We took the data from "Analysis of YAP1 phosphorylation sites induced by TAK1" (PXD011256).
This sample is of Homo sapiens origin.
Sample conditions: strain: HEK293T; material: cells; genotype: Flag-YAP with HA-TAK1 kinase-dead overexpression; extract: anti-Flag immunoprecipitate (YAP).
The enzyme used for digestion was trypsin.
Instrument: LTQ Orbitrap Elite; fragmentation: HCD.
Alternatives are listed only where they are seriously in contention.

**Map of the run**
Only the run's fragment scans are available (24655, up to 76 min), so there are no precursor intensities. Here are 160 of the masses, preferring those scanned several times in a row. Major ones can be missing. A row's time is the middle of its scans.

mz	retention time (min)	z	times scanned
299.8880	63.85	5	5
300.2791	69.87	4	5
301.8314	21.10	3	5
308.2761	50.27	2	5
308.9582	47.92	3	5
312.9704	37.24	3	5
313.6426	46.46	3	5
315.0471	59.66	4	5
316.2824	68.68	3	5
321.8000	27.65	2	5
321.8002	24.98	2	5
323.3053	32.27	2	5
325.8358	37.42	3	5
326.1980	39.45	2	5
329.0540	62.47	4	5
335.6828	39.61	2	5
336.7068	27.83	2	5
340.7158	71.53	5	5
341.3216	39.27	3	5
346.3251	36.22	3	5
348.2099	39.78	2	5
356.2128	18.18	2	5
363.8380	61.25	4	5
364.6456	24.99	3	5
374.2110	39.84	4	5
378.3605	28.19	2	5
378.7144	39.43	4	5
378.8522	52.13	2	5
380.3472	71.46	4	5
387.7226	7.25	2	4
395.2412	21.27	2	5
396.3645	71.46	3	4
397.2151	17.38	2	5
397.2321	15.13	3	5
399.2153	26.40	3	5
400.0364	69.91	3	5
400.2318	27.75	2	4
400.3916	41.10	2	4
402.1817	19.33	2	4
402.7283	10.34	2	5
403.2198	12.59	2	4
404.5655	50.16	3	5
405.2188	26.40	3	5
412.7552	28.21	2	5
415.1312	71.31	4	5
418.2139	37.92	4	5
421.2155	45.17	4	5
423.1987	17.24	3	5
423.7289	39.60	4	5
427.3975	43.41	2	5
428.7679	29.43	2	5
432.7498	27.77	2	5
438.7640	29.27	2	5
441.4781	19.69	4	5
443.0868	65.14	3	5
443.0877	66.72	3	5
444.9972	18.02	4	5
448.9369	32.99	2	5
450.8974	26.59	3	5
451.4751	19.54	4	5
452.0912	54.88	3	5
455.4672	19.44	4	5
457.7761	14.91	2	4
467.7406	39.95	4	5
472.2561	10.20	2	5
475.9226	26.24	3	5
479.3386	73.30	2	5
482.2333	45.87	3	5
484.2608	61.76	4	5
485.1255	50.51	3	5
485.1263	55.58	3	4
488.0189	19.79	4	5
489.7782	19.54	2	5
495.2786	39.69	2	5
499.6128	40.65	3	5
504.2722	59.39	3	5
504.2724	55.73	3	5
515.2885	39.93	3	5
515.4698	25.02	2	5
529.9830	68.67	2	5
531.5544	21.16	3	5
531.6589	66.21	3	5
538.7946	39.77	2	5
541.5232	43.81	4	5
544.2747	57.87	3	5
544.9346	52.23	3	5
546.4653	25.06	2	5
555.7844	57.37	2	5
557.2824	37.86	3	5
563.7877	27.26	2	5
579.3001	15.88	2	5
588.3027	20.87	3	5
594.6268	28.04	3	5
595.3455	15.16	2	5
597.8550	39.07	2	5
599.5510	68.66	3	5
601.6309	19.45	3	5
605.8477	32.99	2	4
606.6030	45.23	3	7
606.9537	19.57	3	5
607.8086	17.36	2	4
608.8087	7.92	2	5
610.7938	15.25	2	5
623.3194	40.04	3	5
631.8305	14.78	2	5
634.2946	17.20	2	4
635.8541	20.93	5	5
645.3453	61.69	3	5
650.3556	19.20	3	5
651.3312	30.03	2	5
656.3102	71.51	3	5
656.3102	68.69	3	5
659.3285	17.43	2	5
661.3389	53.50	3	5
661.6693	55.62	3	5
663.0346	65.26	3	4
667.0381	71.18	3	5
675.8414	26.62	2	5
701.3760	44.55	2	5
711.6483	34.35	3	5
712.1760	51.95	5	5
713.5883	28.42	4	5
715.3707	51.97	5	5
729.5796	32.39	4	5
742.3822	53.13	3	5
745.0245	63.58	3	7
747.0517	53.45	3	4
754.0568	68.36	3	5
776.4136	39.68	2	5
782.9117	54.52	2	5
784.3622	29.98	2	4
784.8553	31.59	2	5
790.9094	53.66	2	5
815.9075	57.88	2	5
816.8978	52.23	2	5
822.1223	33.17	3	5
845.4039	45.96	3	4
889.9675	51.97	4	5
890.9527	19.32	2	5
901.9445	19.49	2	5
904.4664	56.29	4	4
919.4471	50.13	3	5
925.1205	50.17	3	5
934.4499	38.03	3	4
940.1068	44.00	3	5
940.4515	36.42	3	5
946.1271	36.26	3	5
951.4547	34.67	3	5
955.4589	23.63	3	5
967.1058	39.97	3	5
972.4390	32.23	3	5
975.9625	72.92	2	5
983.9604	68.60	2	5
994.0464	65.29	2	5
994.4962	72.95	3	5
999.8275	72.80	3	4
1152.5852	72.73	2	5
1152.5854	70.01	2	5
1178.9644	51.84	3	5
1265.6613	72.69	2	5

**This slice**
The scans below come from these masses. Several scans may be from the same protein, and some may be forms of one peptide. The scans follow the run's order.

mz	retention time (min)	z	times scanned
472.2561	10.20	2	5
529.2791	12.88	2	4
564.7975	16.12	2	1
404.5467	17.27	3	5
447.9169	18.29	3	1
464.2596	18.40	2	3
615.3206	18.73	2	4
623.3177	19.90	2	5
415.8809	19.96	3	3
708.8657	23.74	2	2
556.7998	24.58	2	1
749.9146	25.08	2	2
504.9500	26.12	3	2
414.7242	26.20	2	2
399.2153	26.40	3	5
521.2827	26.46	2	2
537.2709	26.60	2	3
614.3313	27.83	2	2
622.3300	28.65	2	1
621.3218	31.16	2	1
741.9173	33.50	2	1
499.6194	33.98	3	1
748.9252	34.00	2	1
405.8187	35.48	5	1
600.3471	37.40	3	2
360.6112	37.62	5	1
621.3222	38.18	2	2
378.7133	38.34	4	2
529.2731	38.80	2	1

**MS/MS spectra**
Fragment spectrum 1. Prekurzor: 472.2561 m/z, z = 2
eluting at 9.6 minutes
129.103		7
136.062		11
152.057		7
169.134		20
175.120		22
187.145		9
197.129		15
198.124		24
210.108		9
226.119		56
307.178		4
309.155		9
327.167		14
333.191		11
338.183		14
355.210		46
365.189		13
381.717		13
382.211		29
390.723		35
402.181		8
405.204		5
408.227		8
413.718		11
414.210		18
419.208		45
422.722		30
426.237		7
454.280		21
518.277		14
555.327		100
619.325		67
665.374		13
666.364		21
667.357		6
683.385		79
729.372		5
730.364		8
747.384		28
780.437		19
Assignments: y1 +R 175.12; y3 +PM[Oxidation] 419.21; y4 +V 518.28; y5 +T 619.33; y6 +Q 747.38; y7++ +P 422.72; b2 +VP 197.13; b4 +QT 426.24; y3-CH4SO 355.21; y3-NH3 402.18; y4-CH4SO 454.28; y5-CH4SO 555.33; y6-CH4SO 683.39; y6-H2O 729.37; y6-NH3 730.36; y6-H2O++ 365.19; y7-CH4SO 780.44; y7-CH4SO++ 390.72; y7-H2O++ 413.72; y7-NH3++ 414.21; b3-H2O 307.18; b4-H2O 408.23; a2 169.13; internal PQT-H2O 309.16; internal PQT 327.17
Rank 1: VPQTVPM[Oxidation]R [good]

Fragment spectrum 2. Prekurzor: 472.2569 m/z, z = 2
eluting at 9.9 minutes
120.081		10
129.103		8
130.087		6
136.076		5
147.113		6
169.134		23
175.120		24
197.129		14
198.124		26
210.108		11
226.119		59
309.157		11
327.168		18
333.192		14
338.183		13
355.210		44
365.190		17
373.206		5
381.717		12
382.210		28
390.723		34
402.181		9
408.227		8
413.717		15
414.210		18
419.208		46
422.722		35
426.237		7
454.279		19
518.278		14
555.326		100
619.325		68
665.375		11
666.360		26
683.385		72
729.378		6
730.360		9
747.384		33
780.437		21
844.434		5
Same precursor as scan 1 and at about the same time. Recurring here: scan 1's b2, b4, y1, y3, y4, y5, y6 and y7++.
Assignments: y1 +R 175.12; y3 +PM[Oxidation] 419.21; y4 +V 518.28; y5 +T 619.33; y6 +Q 747.38; y7 +P 844.43; y7++ 422.72; b2 +VP 197.13; b4 +QT 426.24; y3-CH4SO 355.21; y3-NH3 402.18; y4-CH4SO 454.28; y5-CH4SO 555.33; y6-CH4SO 683.39; y6-H2O 729.38; y6-NH3 730.36; y6-H2O++ 365.19; y7-CH4SO 780.44; y7-CH4SO++ 390.72; y7-H2O++ 413.72; y7-NH3++ 414.21; b4-H2O 408.23; a2 169.13; internal PQT-H2O 309.16; internal PQT 327.17
Rank 1: VPQTVPM[Oxidation]R [good]

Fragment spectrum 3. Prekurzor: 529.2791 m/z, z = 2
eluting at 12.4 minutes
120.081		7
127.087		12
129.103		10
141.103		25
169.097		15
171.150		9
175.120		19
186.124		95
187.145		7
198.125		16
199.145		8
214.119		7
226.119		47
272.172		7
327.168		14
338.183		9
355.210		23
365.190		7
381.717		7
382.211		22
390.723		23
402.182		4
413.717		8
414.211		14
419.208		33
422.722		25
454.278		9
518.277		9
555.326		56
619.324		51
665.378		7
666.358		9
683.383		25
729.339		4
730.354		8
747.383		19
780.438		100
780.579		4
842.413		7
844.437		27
Against scan 2, this peptide measures about 114.04 Da heavier. Recurring here: that scan's y1, y3, y4, y5, y6, y7 and y7++.
Assignments: y1 +R 175.12; y3 +PM[Oxidation] 419.21; y4 +V 518.28; y5 +T 619.32; y6 +Q 747.38; y7 +P 844.44; y7++ 422.72; b2 +NV 214.12; y3-CH4SO 355.21; y3-NH3 402.18; y4-CH4SO 454.28; y5-CH4SO 555.33; y6-CH4SO 683.38; y6-NH3 730.35; y6-H2O++ 365.19; y7-CH4SO 780.44; y7-CH4SO++ 390.72; y7-H2O++ 413.72; y7-NH3++ 414.21; a2 186.12; internal PQ-CO 198.13; internal PQ 226.12; internal PQT 327.17
Rank 1: NVPQTVPM[Oxidation]R [good]

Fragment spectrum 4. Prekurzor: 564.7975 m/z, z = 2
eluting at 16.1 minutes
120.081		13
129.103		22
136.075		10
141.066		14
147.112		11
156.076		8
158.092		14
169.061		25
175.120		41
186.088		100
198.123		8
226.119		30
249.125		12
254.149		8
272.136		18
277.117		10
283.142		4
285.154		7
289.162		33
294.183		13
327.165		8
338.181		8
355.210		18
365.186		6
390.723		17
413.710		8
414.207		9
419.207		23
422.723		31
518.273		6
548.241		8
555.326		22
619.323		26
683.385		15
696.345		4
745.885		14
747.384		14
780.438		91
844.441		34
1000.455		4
Against scan 3, the neutral mass is about 71.04 Da heavier. Recurring here: scan 3's y1, y3, y4, y5, y6, y7 and y7++. Shifted by that mass: that scan's b2 to 285.15 (b3 here).
Assignments: y1 +R 175.12; y3 +PM[Oxidation] 419.21; y4 +V 518.27; y5 +T 619.32; y6 +Q 747.38; y7 +P 844.44; y7++ 422.72; b2 +AN 186.09; b3 +V 285.15; y3-CH4SO 355.21; y5-CH4SO 555.33; y6-CH4SO 683.39; y7-CH4SO 780.44; y7-CH4SO++ 390.72; y7-H2O++ 413.71; y7-NH3++ 414.21; b2-NH3 169.06; b4-NH3 365.19; a2 158.09; internal PQ-CO 198.12; internal PQ 226.12; internal PQT 327.17
Rank 1: ANVPQTVPM[Oxidation]R [good]

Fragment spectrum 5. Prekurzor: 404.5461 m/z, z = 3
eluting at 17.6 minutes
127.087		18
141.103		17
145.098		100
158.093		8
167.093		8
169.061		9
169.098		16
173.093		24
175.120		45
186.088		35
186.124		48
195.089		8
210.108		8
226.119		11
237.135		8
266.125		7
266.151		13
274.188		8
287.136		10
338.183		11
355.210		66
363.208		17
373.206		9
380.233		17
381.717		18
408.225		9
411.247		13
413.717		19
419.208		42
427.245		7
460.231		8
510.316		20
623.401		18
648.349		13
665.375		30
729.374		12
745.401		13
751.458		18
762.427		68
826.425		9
Assignments: y1 +R 175.12; y3 +PM[Oxidation] 419.21; y3++ 210.11; y6 +QT[Dehydrated]V 729.37; y7 +P 826.43; y7++ 413.72; b2 +TA 173.09; b3 +N 287.14; y1-NH3 158.09; y3-CH4SO 355.21; y6-CH4SO 665.38; y7-CH4SO 762.43; y7-CH4SO++ 381.72; a2 145.10; internal VPQT[Dehydrated] 408.23
Rank 1: TANVPQT[Dehydrated]VPM[Oxidation]R [fair]

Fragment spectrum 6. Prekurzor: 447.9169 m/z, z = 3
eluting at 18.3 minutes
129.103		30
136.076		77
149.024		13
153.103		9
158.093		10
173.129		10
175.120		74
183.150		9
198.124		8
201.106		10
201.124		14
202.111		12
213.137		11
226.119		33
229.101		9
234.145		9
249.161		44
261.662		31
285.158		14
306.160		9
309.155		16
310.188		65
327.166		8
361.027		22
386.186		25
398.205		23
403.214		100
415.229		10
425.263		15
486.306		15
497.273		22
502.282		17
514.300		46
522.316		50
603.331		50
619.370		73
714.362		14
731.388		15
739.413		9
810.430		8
Assignments: y1 +R 175.12; y2 +M 306.16; y3 +P 403.21; y3++ 202.11; y4 +V 502.28; y5 +T 603.33; y6 +Q 731.39; b4 415.23; b5 +V 514.30; b7 +PQ 739.41; y1-NH3 158.09; y3-NH3 386.19; y6-NH3 714.36; y7-H2O 810.43; b4-NH3 398.21; b5-NH3 497.27; a5 486.31; internal TV-CO 173.13; internal PQ-CO 198.12; internal PM-CO 201.11; internal TV 201.12; internal PQ 226.12; internal PM 229.10; internal ANV 285.16; internal PQT-H2O 309.16; internal PQT 327.17
Rank 1: KTANVPQTVPMR [firm]

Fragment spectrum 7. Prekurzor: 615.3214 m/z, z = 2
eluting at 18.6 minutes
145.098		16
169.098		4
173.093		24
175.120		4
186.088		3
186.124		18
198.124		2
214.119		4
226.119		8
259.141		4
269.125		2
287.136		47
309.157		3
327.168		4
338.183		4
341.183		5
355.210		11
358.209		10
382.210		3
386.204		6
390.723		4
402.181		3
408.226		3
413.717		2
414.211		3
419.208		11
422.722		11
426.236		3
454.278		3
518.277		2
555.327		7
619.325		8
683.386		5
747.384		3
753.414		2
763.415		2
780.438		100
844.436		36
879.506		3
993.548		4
Against scan 4, this peptide measures about 101.05 Da heavier. Recurring here: scan 4's y1, y3, y4, y5, y6, y7 and y7++. Moved by the same mass: that scan's b2 to 287.14 (b3 here), b3 to 386.20 (b4 here).
Assignments: y1 +R 175.12; y3 +PM[Oxidation] 419.21; y4 +V 518.28; y5 +T 619.33; y6 +Q 747.38; y7 +P 844.44; y7++ 422.72; b2 +TA 173.09; b3 +N 287.14; b4 +V 386.20; y3-CH4SO 355.21; y3-NH3 402.18; y4-CH4SO 454.28; y5-CH4SO 555.33; y6-CH4SO 683.39; y7-CH4SO 780.44; y7-CH4SO++ 390.72; y7-H2O++ 413.72; y7-NH3++ 414.21; y8-CH4SO 879.51; y9-CH4SO 993.55; b3-H2O 269.13; a2 145.10; a3 259.14; a4 358.21; internal AN 186.09; internal NV-CO 186.12; internal PQ-CO 198.12; internal NV 214.12; internal PQ 226.12; internal PQT-H2O 309.16; internal PQT 327.17; internal ANVP 382.21; internal VPQT 426.24
Rank 1: TANVPQTVPM[Oxidation]R [firm]

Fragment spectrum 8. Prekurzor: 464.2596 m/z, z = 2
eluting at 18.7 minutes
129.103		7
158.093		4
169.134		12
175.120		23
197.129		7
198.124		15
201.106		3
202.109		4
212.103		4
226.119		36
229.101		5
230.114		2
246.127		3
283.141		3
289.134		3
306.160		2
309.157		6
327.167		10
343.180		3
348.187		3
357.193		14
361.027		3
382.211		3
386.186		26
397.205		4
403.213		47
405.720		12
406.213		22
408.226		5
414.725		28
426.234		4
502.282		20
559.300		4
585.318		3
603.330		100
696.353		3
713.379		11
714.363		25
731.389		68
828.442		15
Relative to scan 1, this peptide measures about 15.99 Da lighter. The peaks in common include that scan's b2, b4 and y1. Shifted by that mass, divided by the ion's charge: scan 1's y3 to 403.21, y4 to 502.28, y5 to 603.33, y6 to 731.39, y7++ to 414.73.
Assignments: y1 +R 175.12; y2 +M 306.16; y3 +P 403.21; y4 +V 502.28; y5 +T 603.33; y6 +Q 731.39; y7 +P 828.44; y7++ 414.73; b2 +VP 197.13; b4 +QT 426.23; y1-NH3 158.09; y2-NH3 289.13; y3-NH3 386.19; y5-H2O 585.32; y6-H2O 713.38; y6-NH3 714.36; y6-H2O++ 357.19; y7-H2O++ 405.72; y7-NH3++ 406.21; b4-H2O 408.23; a2 169.13; internal PQ-CO 198.12; internal PM-CO 201.11; internal QT-H2O 212.10; internal PQ 226.12; internal PM 229.10; internal QT 230.11; internal PQT-H2O 309.16; internal PQT 327.17
Rank 1: VPQTVPMR [firm]

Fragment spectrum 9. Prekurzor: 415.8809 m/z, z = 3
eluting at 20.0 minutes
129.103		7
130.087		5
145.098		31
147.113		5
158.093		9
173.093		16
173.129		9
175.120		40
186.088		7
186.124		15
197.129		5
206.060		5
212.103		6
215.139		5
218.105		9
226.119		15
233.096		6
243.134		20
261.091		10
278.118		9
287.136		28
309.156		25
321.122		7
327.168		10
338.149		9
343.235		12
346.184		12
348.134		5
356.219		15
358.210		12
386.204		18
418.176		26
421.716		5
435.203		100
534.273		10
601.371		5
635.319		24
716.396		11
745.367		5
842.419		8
Against scan 7, the neutral mass is about 15.99 Da heavier. Shared peaks include scan 7's b2, b3, b4 and y1. Shifted by that mass: that scan's y3 to 435.20, y4 to 534.27, y5 to 635.32.
Assignments: y1 +R 175.12; y2 +M[Dioxidation] 338.15; y3 +P 435.20; y3++ 218.11; y4 +V 534.27; y5 +T 635.32; b2 +TA 173.09; b3 +N 287.14; b4 +V 386.20; y1-NH3 158.09; y2-NH3 321.12; y3-NH3 418.18; y5-H2O++ 309.16; y6-H2O 745.37; y7-H2O 842.42; y7-H2O++ 421.72; a2 145.10; a4 358.21; internal AN 186.09; internal VP 197.13; internal PQ 226.12; internal PM[Dioxidation]-CO 233.10; internal PM[Dioxidation] 261.09; internal PQT 327.17
Rank 1: TANVPQTVPM[Dioxidation]R [good]

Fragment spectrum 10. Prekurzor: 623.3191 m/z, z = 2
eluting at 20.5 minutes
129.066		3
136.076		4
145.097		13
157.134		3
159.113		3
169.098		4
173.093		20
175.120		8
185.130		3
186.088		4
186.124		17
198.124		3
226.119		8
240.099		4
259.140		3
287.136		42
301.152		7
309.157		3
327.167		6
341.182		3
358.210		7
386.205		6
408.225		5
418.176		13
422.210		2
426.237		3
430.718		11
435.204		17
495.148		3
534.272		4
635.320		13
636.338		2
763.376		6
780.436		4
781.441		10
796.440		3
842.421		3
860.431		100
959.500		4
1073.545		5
Against scan 7, this peptide measures about 16.00 Da heavier. Shared peaks include scan 7's b2, b3, b4 and y1. Shifted by that mass: that scan's y3 to 435.20, y4 to 534.27, y5 to 635.32, y6 to 763.38, y7 to 860.43.
Assignments: y1 +R 175.12; y3 +P[Oxidation]M[Oxidation] 435.20; y4 +V 534.27; y5 +T 635.32; y6 +Q 763.38; y7 +P 860.43; y7++ 430.72; y8 +V 959.50; y9 +N 1073.55; b2 +TA 173.09; b3 +N 287.14; b4 +V 386.21; y3-NH3 418.18; y5-H2O++ 309.16; y7-H2O 842.42; y7-NH3++ 422.21; a2 145.10; a3 259.14; a4 358.21; internal AN 186.09; internal PQ-CO 198.12; internal PQ 226.12; internal PQT 327.17; internal VPQT 426.24
Rank 1: TANVPQTVP[Oxidation]M[Oxidation]R [good]

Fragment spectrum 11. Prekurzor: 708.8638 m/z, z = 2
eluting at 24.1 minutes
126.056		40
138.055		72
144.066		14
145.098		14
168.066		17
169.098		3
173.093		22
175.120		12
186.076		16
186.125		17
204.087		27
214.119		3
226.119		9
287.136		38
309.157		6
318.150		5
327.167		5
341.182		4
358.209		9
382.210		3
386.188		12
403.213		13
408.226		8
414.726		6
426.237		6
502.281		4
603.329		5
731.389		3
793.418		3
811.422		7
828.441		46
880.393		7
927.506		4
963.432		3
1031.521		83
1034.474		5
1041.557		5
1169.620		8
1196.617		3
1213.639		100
Assignments: y1 +R 175.12; y3 +PM 403.21; y4 +V 502.28; y5 +T 603.33; y6 +Q 731.39; y7 +P 828.44; y7++ 414.73; y8 +V 927.51; y9 +N 1041.56; b2 +TA 173.09; b3 +N 287.14; b8 811.42; y3-NH3 386.19; b8-H2O 793.42; a2 145.10; oxonium HexNAc fragment 138.06; oxonium HexNAc fragment 144.07; oxonium HexNAc-2H2O 168.07; oxonium HexNAc-H2O 186.08; oxonium HexNAc 204.09; Y0 1213.64; internal NV-CO 186.13; internal NV 214.12; internal PQ 226.12; internal PQT-H2O 309.16; internal PQT 327.17; internal ANVP 382.21; internal VPQT 426.24
Rank 1: TANVPQTVPMR + O-linked sugar of composition HexNAc1 (+203.079 Da) (site open) [good]

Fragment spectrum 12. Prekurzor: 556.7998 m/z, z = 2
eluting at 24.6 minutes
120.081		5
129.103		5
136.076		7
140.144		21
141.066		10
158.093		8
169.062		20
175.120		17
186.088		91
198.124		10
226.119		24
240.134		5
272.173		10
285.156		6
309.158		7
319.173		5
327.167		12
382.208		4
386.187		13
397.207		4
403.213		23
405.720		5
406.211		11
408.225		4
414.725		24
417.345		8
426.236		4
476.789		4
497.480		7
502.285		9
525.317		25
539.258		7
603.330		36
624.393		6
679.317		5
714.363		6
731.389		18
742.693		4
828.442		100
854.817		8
Relative to scan 4, this peptide measures about 16.00 Da lighter. Recurring here: scan 4's b2, b3 and y1. Moved by the same mass: that scan's y3 to 403.21, y4 to 502.29, y5 to 603.33, y6 to 731.39, y7 to 828.44.
Assignments: y1 +R 175.12; y3 +PM 403.21; y4 +V 502.29; y5 +T 603.33; y6 +Q 731.39; y7 +P 828.44; y7++ 414.73; b2 +AN 186.09; b3 +V 285.16; b4 +P 382.21; y3-NH3 386.19; y6-NH3 714.36; y7-H2O++ 405.72; y7-NH3++ 406.21; b2-NH3 169.06; a2 158.09; internal PQ-CO 198.12; internal PQ 226.12; internal PQT-H2O 309.16; internal PQT 327.17; internal VPQT 426.24
Rank 1: ANVPQTVPMR [firm]

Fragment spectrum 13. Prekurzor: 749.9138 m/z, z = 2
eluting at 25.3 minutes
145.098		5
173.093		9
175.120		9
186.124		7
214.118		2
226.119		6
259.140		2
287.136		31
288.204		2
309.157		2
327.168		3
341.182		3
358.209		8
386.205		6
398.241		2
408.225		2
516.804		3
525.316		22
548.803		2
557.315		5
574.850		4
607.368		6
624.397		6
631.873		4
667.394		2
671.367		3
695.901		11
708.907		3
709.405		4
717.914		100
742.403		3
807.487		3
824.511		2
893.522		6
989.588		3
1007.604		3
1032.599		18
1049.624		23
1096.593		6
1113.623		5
Compared with scan 10, this peptide measures about 253.19 Da heavier. Recurring here: that scan's b2, b3, b4 and y1. Moved by the same mass, divided by the ion's charge: that scan's y7 to 1113.62 (y9 here), y7++ to 557.32 (y9++ here).
Assignments: y1 +R 175.12; y2 +L 288.20; y9 1113.62; y9++ 557.32; b2 +TA 173.09; b3 +N 287.14; b4 +V 386.21; y5-CH4SO 624.40; y5-NH3 671.37; y7-CH4SO 824.51; y9-CH4SO 1049.62; y9-NH3 1096.59; y9-CH4SO++ 525.32; y9-NH3++ 548.80; a2 145.10; a3 259.14; a4 358.21; p-CH4SO++ 717.91; internal PQT-H2O 309.16; internal PQT 327.17
Rank 1: TANVPQTVPM[Oxidation]RLR [good]

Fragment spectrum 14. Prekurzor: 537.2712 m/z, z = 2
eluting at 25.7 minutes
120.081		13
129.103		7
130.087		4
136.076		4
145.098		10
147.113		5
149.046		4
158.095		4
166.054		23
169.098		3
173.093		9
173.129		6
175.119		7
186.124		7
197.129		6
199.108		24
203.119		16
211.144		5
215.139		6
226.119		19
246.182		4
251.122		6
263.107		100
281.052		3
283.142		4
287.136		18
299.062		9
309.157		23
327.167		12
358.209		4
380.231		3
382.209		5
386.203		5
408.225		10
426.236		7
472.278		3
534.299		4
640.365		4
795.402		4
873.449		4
Relative to scan 7, the neutral mass is about 156.10 Da lighter. Shared peaks include scan 7's b2, b3 and b4. Shifted by that mass: that scan's y3 to 263.11 (y2 here).
Assignments: y1 +M[Oxidation] 166.05; y2 +P 263.11; b2 +TA 173.09; b3 +N 287.14; b4 +V 386.20; y2-CH4SO 199.11; a2 145.10; a4 358.21; internal PQT-H2O 309.16; internal PQT 327.17; internal ANVP 382.21; internal VPQT 426.24
Rank 1: TANVPQTVPM[Oxidation] [firm]

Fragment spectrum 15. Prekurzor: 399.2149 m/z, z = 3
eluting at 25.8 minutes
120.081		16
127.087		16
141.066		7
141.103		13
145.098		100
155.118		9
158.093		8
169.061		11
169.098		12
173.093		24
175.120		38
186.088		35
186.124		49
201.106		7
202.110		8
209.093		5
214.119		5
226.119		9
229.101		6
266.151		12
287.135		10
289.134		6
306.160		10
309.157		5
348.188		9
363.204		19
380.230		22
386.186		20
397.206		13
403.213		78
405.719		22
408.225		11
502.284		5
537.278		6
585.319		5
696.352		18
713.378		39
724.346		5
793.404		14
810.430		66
Compared with scan 7, the neutral mass is about 34.01 Da lighter. The peaks in common include scan 7's b2, b3 and y1. Shifted by that mass, divided by the ion's charge: scan 7's y5 to 585.32, y6 to 713.38, y7 to 810.43, y7++ to 405.72.
Assignments: y1 +R 175.12; y2 +M 306.16; y3 +P 403.21; y3++ 202.11; y4 +V 502.28; y5 +T[Dehydrated] 585.32; y6 +Q 713.38; y7 +P 810.43; y7++ 405.72; b2 +TA 173.09; b3 +N 287.14; y1-NH3 158.09; y2-NH3 289.13; y3-NH3 386.19; y6-NH3 696.35; y6-H2O++ 348.19; y7-NH3 793.40; y7-NH3++ 397.21; a2 145.10; internal AN 186.09; internal NV-CO 186.12; internal PM-CO 201.11; internal NV 214.12; internal PQ 226.12; internal PM 229.10; internal PQT[Dehydrated] 309.16; internal VPQT[Dehydrated] 408.23
Rank 1: TANVPQT[Dehydrated]VPMR [good]

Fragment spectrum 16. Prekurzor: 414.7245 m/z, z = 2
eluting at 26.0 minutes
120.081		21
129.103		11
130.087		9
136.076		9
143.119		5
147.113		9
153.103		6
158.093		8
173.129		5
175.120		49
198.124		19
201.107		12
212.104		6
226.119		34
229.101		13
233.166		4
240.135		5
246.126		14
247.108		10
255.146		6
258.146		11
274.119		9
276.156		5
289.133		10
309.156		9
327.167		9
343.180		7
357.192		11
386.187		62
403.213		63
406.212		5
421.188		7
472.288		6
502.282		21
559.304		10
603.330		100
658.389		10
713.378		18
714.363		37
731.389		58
Compared with scan 8, the neutral mass is about 99.07 Da lighter. Shared peaks include that scan's y1, y3, y4, y5 and y6. Shifted by that mass: that scan's b4 to 327.17 (b3 here).
Assignments: y1 +R 175.12; y3 +PM 403.21; y4 +V 502.28; y5 +T 603.33; y6 +Q 731.39; b2 +PQ 226.12; b3 +T 327.17; y1-NH3 158.09; y2-NH3 289.13; y3-NH3 386.19; y6-H2O 713.38; y6-NH3 714.36; y6-H2O++ 357.19; b3-H2O 309.16; a2 198.12; p-NH3++ 406.21; internal PM-CO 201.11; internal PM 229.10
Rank 1: PQTVPMR [firm]

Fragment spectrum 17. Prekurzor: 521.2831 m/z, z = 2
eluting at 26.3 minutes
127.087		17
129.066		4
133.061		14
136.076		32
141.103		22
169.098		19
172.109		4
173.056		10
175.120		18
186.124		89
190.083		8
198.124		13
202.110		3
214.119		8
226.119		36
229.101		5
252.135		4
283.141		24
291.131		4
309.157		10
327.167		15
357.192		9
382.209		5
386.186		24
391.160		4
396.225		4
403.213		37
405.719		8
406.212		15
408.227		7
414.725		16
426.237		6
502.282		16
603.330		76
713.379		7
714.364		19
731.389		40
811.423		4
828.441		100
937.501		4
Relative to scan 3, the neutral mass is about 15.99 Da lighter. The peaks in common include scan 3's b2 and y1. Moved by the same mass: that scan's y3 to 403.21, y4 to 502.28, y5 to 603.33, y6 to 731.39, y7 to 828.44.
Assignments: y1 +R 175.12; y3 +PM 403.21; y4 +V 502.28; y5 +T 603.33; y6 +Q 731.39; y7 +P 828.44; y7++ 414.73; b2 +NV 214.12; y3-NH3 386.19; y6-H2O 713.38; y6-NH3 714.36; y6-H2O++ 357.19; y7-NH3 811.42; y7-H2O++ 405.72; y7-NH3++ 406.21; a2 186.12; internal PQ-CO 198.12; internal PQ 226.12; internal PM 229.10; internal PQT-H2O 309.16; internal PQT 327.17; internal VPQT 426.24
Rank 1: NVPQTVPMR [firm]

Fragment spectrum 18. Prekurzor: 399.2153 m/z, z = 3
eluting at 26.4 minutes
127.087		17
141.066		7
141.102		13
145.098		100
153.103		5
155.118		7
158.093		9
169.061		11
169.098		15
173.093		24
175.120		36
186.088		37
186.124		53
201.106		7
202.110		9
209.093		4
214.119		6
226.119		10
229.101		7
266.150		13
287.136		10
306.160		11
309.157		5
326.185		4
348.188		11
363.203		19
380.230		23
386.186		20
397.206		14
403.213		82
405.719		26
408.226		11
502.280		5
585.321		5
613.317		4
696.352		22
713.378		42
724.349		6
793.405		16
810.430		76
The same precursor as scan 15. Shared peaks include that scan's y2, y3, y3++, y4, y5, y6, y7 and y7++.
Assignments: y1 +R 175.12; y2 +M 306.16; y3 +P 403.21; y3++ 202.11; y4 +V 502.28; y5 +T[Dehydrated] 585.32; y6 +Q 713.38; y7 +P 810.43; y7++ 405.72; b2 +TA 173.09; b3 +N 287.14; y1-NH3 158.09; y3-NH3 386.19; y6-NH3 696.35; y6-H2O++ 348.19; y7-NH3++ 397.21; a2 145.10; internal AN 186.09; internal NV-CO 186.12; internal PM-CO 201.11; internal NV 214.12; internal PQ 226.12; internal PM 229.10; internal PQT[Dehydrated] 309.16; internal VPQT[Dehydrated] 408.23
Rank 1: TANVPQT[Dehydrated]VPMR [good]

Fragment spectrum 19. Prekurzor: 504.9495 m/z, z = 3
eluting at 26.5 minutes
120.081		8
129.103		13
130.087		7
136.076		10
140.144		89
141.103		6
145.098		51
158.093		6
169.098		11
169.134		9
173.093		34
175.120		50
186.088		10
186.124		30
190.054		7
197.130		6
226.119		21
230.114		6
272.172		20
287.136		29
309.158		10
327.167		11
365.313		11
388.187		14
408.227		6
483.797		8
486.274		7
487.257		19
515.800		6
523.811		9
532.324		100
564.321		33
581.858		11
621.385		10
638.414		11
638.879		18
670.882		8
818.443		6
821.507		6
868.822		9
Assignments: y1 +R 175.12; y8++ 515.80; y9++ +P 564.32; y11++ +NV 670.88; b2 +TA 173.09; b3 +N 287.14; y1-NH3 158.09; y5-CH4SO 638.41; y8-CH4SO++ 483.80; y9-CH4SO++ 532.32; y11-CH4SO++ 638.88; a2 145.10; internal PQT-H2O 309.16; internal PQT 327.17
Rank 1: TANVPQTVPM[Oxidation]R[Methyl]LR [speculative]

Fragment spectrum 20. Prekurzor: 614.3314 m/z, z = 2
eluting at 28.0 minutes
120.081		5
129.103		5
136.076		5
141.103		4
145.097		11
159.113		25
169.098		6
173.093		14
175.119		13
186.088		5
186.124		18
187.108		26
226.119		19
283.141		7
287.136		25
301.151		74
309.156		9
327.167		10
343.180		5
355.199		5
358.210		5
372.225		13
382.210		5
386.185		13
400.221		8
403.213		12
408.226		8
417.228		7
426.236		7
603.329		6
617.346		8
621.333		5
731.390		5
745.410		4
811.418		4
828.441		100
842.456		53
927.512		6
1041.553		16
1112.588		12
Assignments: none
Rank 1: none found

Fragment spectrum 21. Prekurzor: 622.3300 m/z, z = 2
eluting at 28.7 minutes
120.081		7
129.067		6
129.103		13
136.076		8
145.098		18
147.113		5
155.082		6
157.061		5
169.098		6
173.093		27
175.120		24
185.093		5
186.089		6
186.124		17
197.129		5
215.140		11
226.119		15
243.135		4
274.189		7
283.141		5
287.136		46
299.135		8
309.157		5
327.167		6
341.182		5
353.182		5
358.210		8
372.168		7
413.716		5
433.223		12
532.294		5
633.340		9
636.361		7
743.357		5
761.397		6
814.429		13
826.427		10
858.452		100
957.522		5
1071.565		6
Assignments: y3 +PM[Oxidation]R[Methyl] 433.22; y4 +V 532.29; y5 +T 633.34; y6 +Q 761.40; y7 +P 858.45; y8 +V 957.52; y9 +N 1071.57; b2 +TA 173.09; b3 +N 287.14; b2-H2O 155.08; a2 145.10; internal AN 186.09; internal VP 197.13; internal PQ 226.12; internal PQT-H2O 309.16; internal PQT 327.17
Rank 1: TANVPQTVPM[Oxidation]R[Methyl] [tentative]

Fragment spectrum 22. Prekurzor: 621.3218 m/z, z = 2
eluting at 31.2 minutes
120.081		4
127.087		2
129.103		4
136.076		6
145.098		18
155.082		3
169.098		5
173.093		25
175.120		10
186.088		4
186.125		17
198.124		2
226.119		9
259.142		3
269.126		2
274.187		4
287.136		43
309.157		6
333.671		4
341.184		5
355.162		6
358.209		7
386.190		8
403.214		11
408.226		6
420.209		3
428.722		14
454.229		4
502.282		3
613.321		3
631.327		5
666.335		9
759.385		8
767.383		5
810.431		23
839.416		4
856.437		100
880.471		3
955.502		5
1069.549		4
Against scan 9, this peptide measures about 3.99 Da lighter. The peaks in common include that scan's b2, b3 and y1. Shifted by that mass: that scan's y5 to 631.33.
Assignments: y1 +R 175.12; y3 +PM 403.21; y4 +V 502.28; y5 +T[Formyl] 631.33; y6 +Q 759.39; y7 +P 856.44; y7++ 428.72; y8 +V 955.50; y9 +N 1069.55; b2 +TA 173.09; b3 +N 287.14; y3-NH3 386.19; y7-NH3++ 420.21; b2-H2O 155.08; b3-H2O 269.13; a2 145.10; a3 259.14; internal AN 186.09; internal PQ-CO 198.12; internal PQ 226.12; internal PQT[Formyl] 355.16; internal VPQT[Formyl] 454.23
Rank 1: TANVPQT[Formyl]VPMR [good]

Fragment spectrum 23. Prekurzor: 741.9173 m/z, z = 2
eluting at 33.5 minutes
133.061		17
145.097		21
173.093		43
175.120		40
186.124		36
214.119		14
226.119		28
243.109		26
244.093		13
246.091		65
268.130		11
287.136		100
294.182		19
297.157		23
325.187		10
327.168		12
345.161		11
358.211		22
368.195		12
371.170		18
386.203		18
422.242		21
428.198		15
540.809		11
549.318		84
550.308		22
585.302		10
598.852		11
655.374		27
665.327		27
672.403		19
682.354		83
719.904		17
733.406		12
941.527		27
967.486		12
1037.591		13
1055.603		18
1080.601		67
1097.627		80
Relative to scan 13, the neutral mass is about 15.99 Da lighter. Recurring here: that scan's b2, b3, b4 and y1. Moved by the same mass, divided by the ion's charge: that scan's y9 to 1097.63, y9++ to 549.32.
Assignments: y1 +R 175.12; y5 672.40; y9 1097.63; y9++ 549.32; y10++ +V 598.85; b2 +TA 173.09; b3 +N 287.14; b4 +V 386.20; y5-NH3 655.37; y9-NH3 1080.60; y9-NH3++ 540.81; b4-H2O 368.20; a2 145.10; a4 358.21; p-NH3++ 733.41; internal NV-CO 186.12; internal NV 214.12; internal PQ 226.12; internal VPQ 325.19; internal PQT 327.17
Rank 1: TANVPQTVPMRLR [good]

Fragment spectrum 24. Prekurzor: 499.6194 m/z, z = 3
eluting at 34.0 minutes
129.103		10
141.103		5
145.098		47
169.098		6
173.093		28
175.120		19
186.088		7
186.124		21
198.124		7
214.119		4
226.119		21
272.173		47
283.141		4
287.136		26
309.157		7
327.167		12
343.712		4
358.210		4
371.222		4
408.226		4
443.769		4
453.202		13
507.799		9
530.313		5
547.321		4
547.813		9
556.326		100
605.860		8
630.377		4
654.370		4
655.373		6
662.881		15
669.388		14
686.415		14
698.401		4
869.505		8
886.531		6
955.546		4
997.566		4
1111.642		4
Against scan 23, this peptide measures about 14.02 Da heavier. Recurring here: scan 23's b2, b3 and y1. Shifted by that mass, divided by the ion's charge: scan 23's y5 to 686.42, y9 to 1111.64, y9++ to 556.33, y10++ to 605.86.
Assignments: y1 +R 175.12; y5 686.42; y5++ 343.71; y7 +TV 886.53; y7++ 443.77; y8++ +Q 507.80; y9 +P 1111.64; y9++ 556.33; y10++ +V 605.86; y11++ +N 662.88; y12++ +A 698.40; b2 +TA 173.09; b3 +N 287.14; y5-NH3 669.39; y7-NH3 869.51; y8-NH3 997.57; y9-H2O++ 547.32; y9-NH3++ 547.81; y11-NH3++ 654.37; a2 145.10; internal AN 186.09; internal NV-CO 186.12; internal PQ-CO 198.12; internal NV 214.12; internal PQ 226.12; internal PQT-H2O 309.16; internal PQT 327.17
Rank 1: TANVPQTVPMR[Methyl]LR [good]

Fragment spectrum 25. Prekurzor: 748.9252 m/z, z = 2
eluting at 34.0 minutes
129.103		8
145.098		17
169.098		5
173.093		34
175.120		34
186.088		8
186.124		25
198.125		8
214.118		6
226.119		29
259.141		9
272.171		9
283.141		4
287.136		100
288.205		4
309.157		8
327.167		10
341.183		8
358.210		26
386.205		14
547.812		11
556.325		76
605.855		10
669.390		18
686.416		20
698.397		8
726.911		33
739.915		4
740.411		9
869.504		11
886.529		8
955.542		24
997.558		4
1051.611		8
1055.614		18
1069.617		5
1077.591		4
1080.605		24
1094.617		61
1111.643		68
Same neutral mass as scan 24, at another charge and at about the same time. Shared peaks include that scan's b3, y1, y5, y7, y9, y9++, y10++ and y12++.
Assignments: y1 +R 175.12; y2 +L 288.21; y5 +PMR[Methyl] 686.42; y7 +TV 886.53; y9 +PQ 1111.64; y9++ 556.33; y10++ +V 605.86; y12++ +AN 698.40; b2 +TA 173.09; b3 +N 287.14; b4 +V 386.21; y5-NH3 669.39; y7-NH3 869.50; y8-NH3 997.56; y9-NH3 1094.62; y9-NH3++ 547.81; a2 145.10; a3 259.14; a4 358.21; p-H2O++ 739.92; p-NH3++ 740.41; internal AN 186.09; internal NV-CO 186.12; internal PQ-CO 198.13; internal NV 214.12; internal PQ 226.12; internal PQT-H2O 309.16; internal PQT 327.17
Rank 1: TANVPQTVPMR[Methyl]LR [good]

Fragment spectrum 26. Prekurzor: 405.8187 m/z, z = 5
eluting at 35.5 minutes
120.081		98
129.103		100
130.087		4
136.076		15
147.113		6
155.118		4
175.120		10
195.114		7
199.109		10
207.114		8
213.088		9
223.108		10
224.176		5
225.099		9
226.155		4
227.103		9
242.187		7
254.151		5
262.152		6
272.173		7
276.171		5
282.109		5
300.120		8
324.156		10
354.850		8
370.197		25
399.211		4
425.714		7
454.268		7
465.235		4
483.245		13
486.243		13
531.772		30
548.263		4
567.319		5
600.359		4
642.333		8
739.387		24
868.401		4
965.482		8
Assignments: y1 +R 175.12; y2 +S 262.15; y3 +H 399.21; y4 +S 486.24; y5 +K[Formyl] 642.33; y6 +P 739.39; y6++ 370.20; y8 +PE 965.48; y8++ 483.25; y9++ +P 531.77; y9+++ 354.85; b2 +KL 242.19; b4 +PD 454.27; y7-H2O++ 425.71; b2-H2O 224.18; internal PP 195.11; internal PE-CO 199.11; internal PD 213.09; internal SH 225.10; internal KP 226.16; internal PE 227.10; internal PK[Formyl] 254.15; internal FK 276.17; internal PDS-H2O 282.11; internal PDS 300.12; internal PPE 324.16; imm F 120.08
Rank 1: KLPDSFFKPPEPK[Formyl]SHSR [good]

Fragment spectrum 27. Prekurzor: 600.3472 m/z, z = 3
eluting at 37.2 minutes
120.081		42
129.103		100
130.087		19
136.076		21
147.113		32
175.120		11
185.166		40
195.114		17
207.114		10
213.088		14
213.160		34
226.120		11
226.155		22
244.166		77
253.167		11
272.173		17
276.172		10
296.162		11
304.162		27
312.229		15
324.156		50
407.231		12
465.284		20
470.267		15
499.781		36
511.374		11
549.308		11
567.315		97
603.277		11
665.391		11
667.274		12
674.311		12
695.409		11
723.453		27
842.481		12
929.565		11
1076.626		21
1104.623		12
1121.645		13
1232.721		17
Assignments: y1 +K 147.11; y2 +P 244.17; y4 +PE 470.27; y5 +P 567.32; y6 +K 695.41; y7 +F 842.48; b4 511.37; b6 +PD 723.45; b9 +SFF 1104.62; b10 +K 1232.72; b11++ +P 665.39; y1-H2O 129.10; y1-NH3 130.09; y2-H2O 226.16; y5-H2O 549.31; b2-NH3 253.17; a9 1076.63; internal PP 195.11; internal PD 213.09; internal FK 276.17; internal PPE 324.16; imm F 120.08
Rank 1: LRKLPDSFFKPPEPK [firm]

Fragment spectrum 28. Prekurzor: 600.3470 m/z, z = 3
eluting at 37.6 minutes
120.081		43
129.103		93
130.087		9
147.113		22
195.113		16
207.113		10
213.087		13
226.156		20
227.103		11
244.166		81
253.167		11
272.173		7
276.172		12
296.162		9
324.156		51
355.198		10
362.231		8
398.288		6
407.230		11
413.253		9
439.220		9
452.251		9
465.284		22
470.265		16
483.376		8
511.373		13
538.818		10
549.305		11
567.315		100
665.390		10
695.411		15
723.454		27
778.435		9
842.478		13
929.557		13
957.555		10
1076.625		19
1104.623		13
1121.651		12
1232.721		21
Same precursor as scan 27 and at about the same time. Recurring here: that scan's b10, b11++, y1, y2, y4, y5, y6 and y7.
Assignments: y1 +K 147.11; y2 +P 244.17; y4 +PE 470.27; y5 +P 567.32; y6 +K 695.41; y7 +F 842.48; b3 +LRK 398.29; b4 +L 511.37; b6 +PD 723.45; b6++ 362.23; b8 +SF 957.56; b9 +F 1104.62; b10 +K 1232.72; b11++ +P 665.39; b13++ +PE 778.44; y1-H2O 129.10; y1-NH3 130.09; y2-H2O 226.16; y3-H2O 355.20; y4-H2O 452.25; y5-H2O 549.31; b2-NH3 253.17; a4 483.38; a8 929.56; a9 1076.63; internal PP 195.11; internal PD 213.09; internal PE 227.10; internal FK 276.17; internal PPE 324.16; imm F 120.08
Rank 1: LRKLPDSFFKPPEPK [firm]

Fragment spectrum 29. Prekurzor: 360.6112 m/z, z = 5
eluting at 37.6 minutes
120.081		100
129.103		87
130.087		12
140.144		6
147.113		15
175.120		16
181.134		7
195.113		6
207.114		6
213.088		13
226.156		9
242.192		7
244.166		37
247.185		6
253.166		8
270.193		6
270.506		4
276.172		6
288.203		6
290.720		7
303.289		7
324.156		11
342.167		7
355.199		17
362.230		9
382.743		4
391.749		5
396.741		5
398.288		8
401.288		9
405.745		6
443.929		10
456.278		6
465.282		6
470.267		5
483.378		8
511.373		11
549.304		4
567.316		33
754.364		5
Same neutral mass as scan 27, at another charge and at about the same time. Shared peaks include that scan's b4, y1, y2, y4 and y5.
Assignments: y1 +K 147.11; y2 +P 244.17; y4 +PE 470.27; y5 +P 567.32; b2 +LR 270.19; b3 +K 398.29; b4 +L 511.37; b6++ +PD 362.23; b7++ +S 405.75; b11+++ 443.93; y1-H2O 129.10; y1-NH3 130.09; y2-H2O 226.16; y3-H2O 355.20; y5-H2O 549.30; b2-NH3 253.17; b4-H2O++ 247.19; b7-H2O++ 396.74; a4 483.38; internal PP 195.11; internal PD 213.09; internal FK 276.17; internal PPE 324.16; imm F 120.08
Rank 1: LRKLPDSFFKPPEPK [firm]

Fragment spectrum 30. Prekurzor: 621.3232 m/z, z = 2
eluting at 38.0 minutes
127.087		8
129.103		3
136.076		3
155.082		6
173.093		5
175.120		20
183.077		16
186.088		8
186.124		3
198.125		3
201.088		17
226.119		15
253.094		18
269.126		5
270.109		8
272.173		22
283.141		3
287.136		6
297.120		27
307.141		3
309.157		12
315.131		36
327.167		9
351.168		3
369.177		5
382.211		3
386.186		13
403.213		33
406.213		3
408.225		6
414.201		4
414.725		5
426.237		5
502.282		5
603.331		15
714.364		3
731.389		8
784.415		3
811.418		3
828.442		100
The same precursor as scan 22, but 7 min later. A modification may sit on another residue here, which would move the fragments between the two sites. Recurring here: that scan's y1, y3 and y4.
Assignments: y1 +R 175.12; y3 +PM 403.21; y4 +V 502.28; y5 +T 603.33; y6 +Q 731.39; y7 +P 828.44; y7++ 414.73; b2 +[Formyl]-TA 201.09; b3 +N 315.13; b4 +V 414.20; y3-NH3 386.19; y6-NH3 714.36; y7-NH3 811.42; y7-NH3++ 406.21; b2-H2O 183.08; b3-H2O 297.12; a2 173.09; a3 287.14; internal AN 186.09; internal PQ-CO 198.13; internal PQ 226.12; internal PQT-H2O 309.16; internal PQT 327.17; internal ANVP 382.21; internal VPQT 426.24
Rank 1: [Formyl]-TANVPQTVPMR [fair]

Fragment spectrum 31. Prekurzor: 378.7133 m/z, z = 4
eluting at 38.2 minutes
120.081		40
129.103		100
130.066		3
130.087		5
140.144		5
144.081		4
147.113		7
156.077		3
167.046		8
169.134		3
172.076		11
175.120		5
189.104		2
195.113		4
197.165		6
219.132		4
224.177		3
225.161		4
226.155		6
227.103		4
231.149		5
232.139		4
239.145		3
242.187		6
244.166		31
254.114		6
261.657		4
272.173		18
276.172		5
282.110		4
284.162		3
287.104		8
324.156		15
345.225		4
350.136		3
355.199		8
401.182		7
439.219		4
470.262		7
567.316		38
Assignments: y1 +K 147.11; y2 +P 244.17; y4 +PE 470.26; y5 +P 567.32; y5++ 284.16; b2 +KL 242.19; y1-H2O 129.10; y1-NH3 130.09; y2-H2O 226.16; y3-H2O 355.20; b2-H2O 224.18; b2-NH3 225.16; internal PD[Dehydrated]S 282.11; internal PPE 324.16; imm F 120.08
Rank 1: KLPD[Dehydrated]SFFKPPEPK [speculative] or KLPDS[Dehydrated]FFKPPEPK [speculative]

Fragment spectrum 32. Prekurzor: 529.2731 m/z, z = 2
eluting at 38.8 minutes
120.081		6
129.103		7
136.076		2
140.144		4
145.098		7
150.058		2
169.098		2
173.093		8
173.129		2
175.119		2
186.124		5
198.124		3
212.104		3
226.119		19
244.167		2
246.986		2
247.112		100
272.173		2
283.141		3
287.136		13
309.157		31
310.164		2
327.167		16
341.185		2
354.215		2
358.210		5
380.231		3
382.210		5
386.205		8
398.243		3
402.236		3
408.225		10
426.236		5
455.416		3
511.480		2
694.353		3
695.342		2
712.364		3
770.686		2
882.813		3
Against scan 14, the neutral mass is about 16.00 Da lighter. Recurring here: scan 14's b2, b3 and b4. Shifted by that mass: that scan's y1 to 150.06, y2 to 247.11.
Assignments: y1 +M 150.06; y2 +P 247.11; b2 +TA 173.09; b3 +N 287.14; b4 +V 386.21; b7 +PQT 712.36; b7-H2O 694.35; b7-NH3 695.34; a2 145.10; a4 358.21; internal PQ-CO 198.12; internal PQ 226.12; internal PQT-H2O 309.16; internal PQT 327.17; internal ANVP 382.21; internal VPQT 426.24
Rank 1: TANVPQTVPM [firm]

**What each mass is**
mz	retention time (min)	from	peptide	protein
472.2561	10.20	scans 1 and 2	VPQTVPM[Oxidation]R	YAP1
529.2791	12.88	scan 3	NVPQTVPM[Oxidation]R	YAP1
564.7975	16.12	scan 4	ANVPQTVPM[Oxidation]R	YAP1
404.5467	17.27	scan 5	TANVPQT[Dehydrated]VPM[Oxidation]R (uncertain)	YAP1, if the peptide is right
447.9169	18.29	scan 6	KTANVPQTVPMR	YAP1
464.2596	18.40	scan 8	VPQTVPMR	YAP1
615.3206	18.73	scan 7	TANVPQTVPM[Oxidation]R	YAP1
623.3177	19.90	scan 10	TANVPQTVP[Oxidation]M[Oxidation]R	YAP1
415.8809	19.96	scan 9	TANVPQTVPM[Dioxidation]R	YAP1
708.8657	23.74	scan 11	TANVPQTVPMR plus O-linked sugar of composition HexNAc1 (+203.079 Da), site not determined	YAP1
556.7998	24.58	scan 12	ANVPQTVPMR	YAP1
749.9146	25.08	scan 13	TANVPQTVPM[Oxidation]RLR	YAP1
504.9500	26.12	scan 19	TANVPQTVPM[Oxidation]R[Methyl]LR (only a guess)	YAP1, if the peptide is right
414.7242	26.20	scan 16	PQTVPMR	YAP1
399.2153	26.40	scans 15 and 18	TANVPQT[Dehydrated]VPMR	YAP1
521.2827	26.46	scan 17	NVPQTVPMR	YAP1
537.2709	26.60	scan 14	TANVPQTVPM[Oxidation]	YAP1
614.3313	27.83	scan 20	unknown	-
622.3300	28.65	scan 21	TANVPQTVPM[Oxidation]R[Methyl] (only a guess)	YAP1, if the peptide is right
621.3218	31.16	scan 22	TANVPQT[Formyl]VPMR	YAP1
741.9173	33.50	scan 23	TANVPQTVPMRLR	YAP1
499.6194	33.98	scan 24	TANVPQTVPMR[Methyl]LR	YAP1
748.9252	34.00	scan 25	TANVPQTVPMR[Methyl]LR	YAP1
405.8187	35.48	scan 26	KLPDSFFKPPEPK[Formyl]SHSR	YAP1
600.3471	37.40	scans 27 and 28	LRKLPDSFFKPPEPK	YAP1
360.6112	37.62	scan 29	LRKLPDSFFKPPEPK	YAP1
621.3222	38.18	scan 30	[Formyl]-TANVPQTVPMR (uncertain)	YAP1, if the peptide is right
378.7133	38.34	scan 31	KLPD[Dehydrated]SFFKPPEPK (only a guess)	YAP1, if the peptide is right
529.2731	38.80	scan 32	TANVPQTVPM	YAP1

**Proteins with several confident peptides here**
- Scans 1, 2, 3, 4, 6, 7, 8, 9, 10, 11, 12, 13, 14, 15, 16, 17, 18, 22, 23, 24, 25, 26, 27, 28, 29 and 32: 10 peptides of Transcriptional coactivator YAP1 (YAP1, P46937). These scans cover residues 76-106 of its 504 residues. Scans 5, 19, 21, 30 and 31 may belong here too.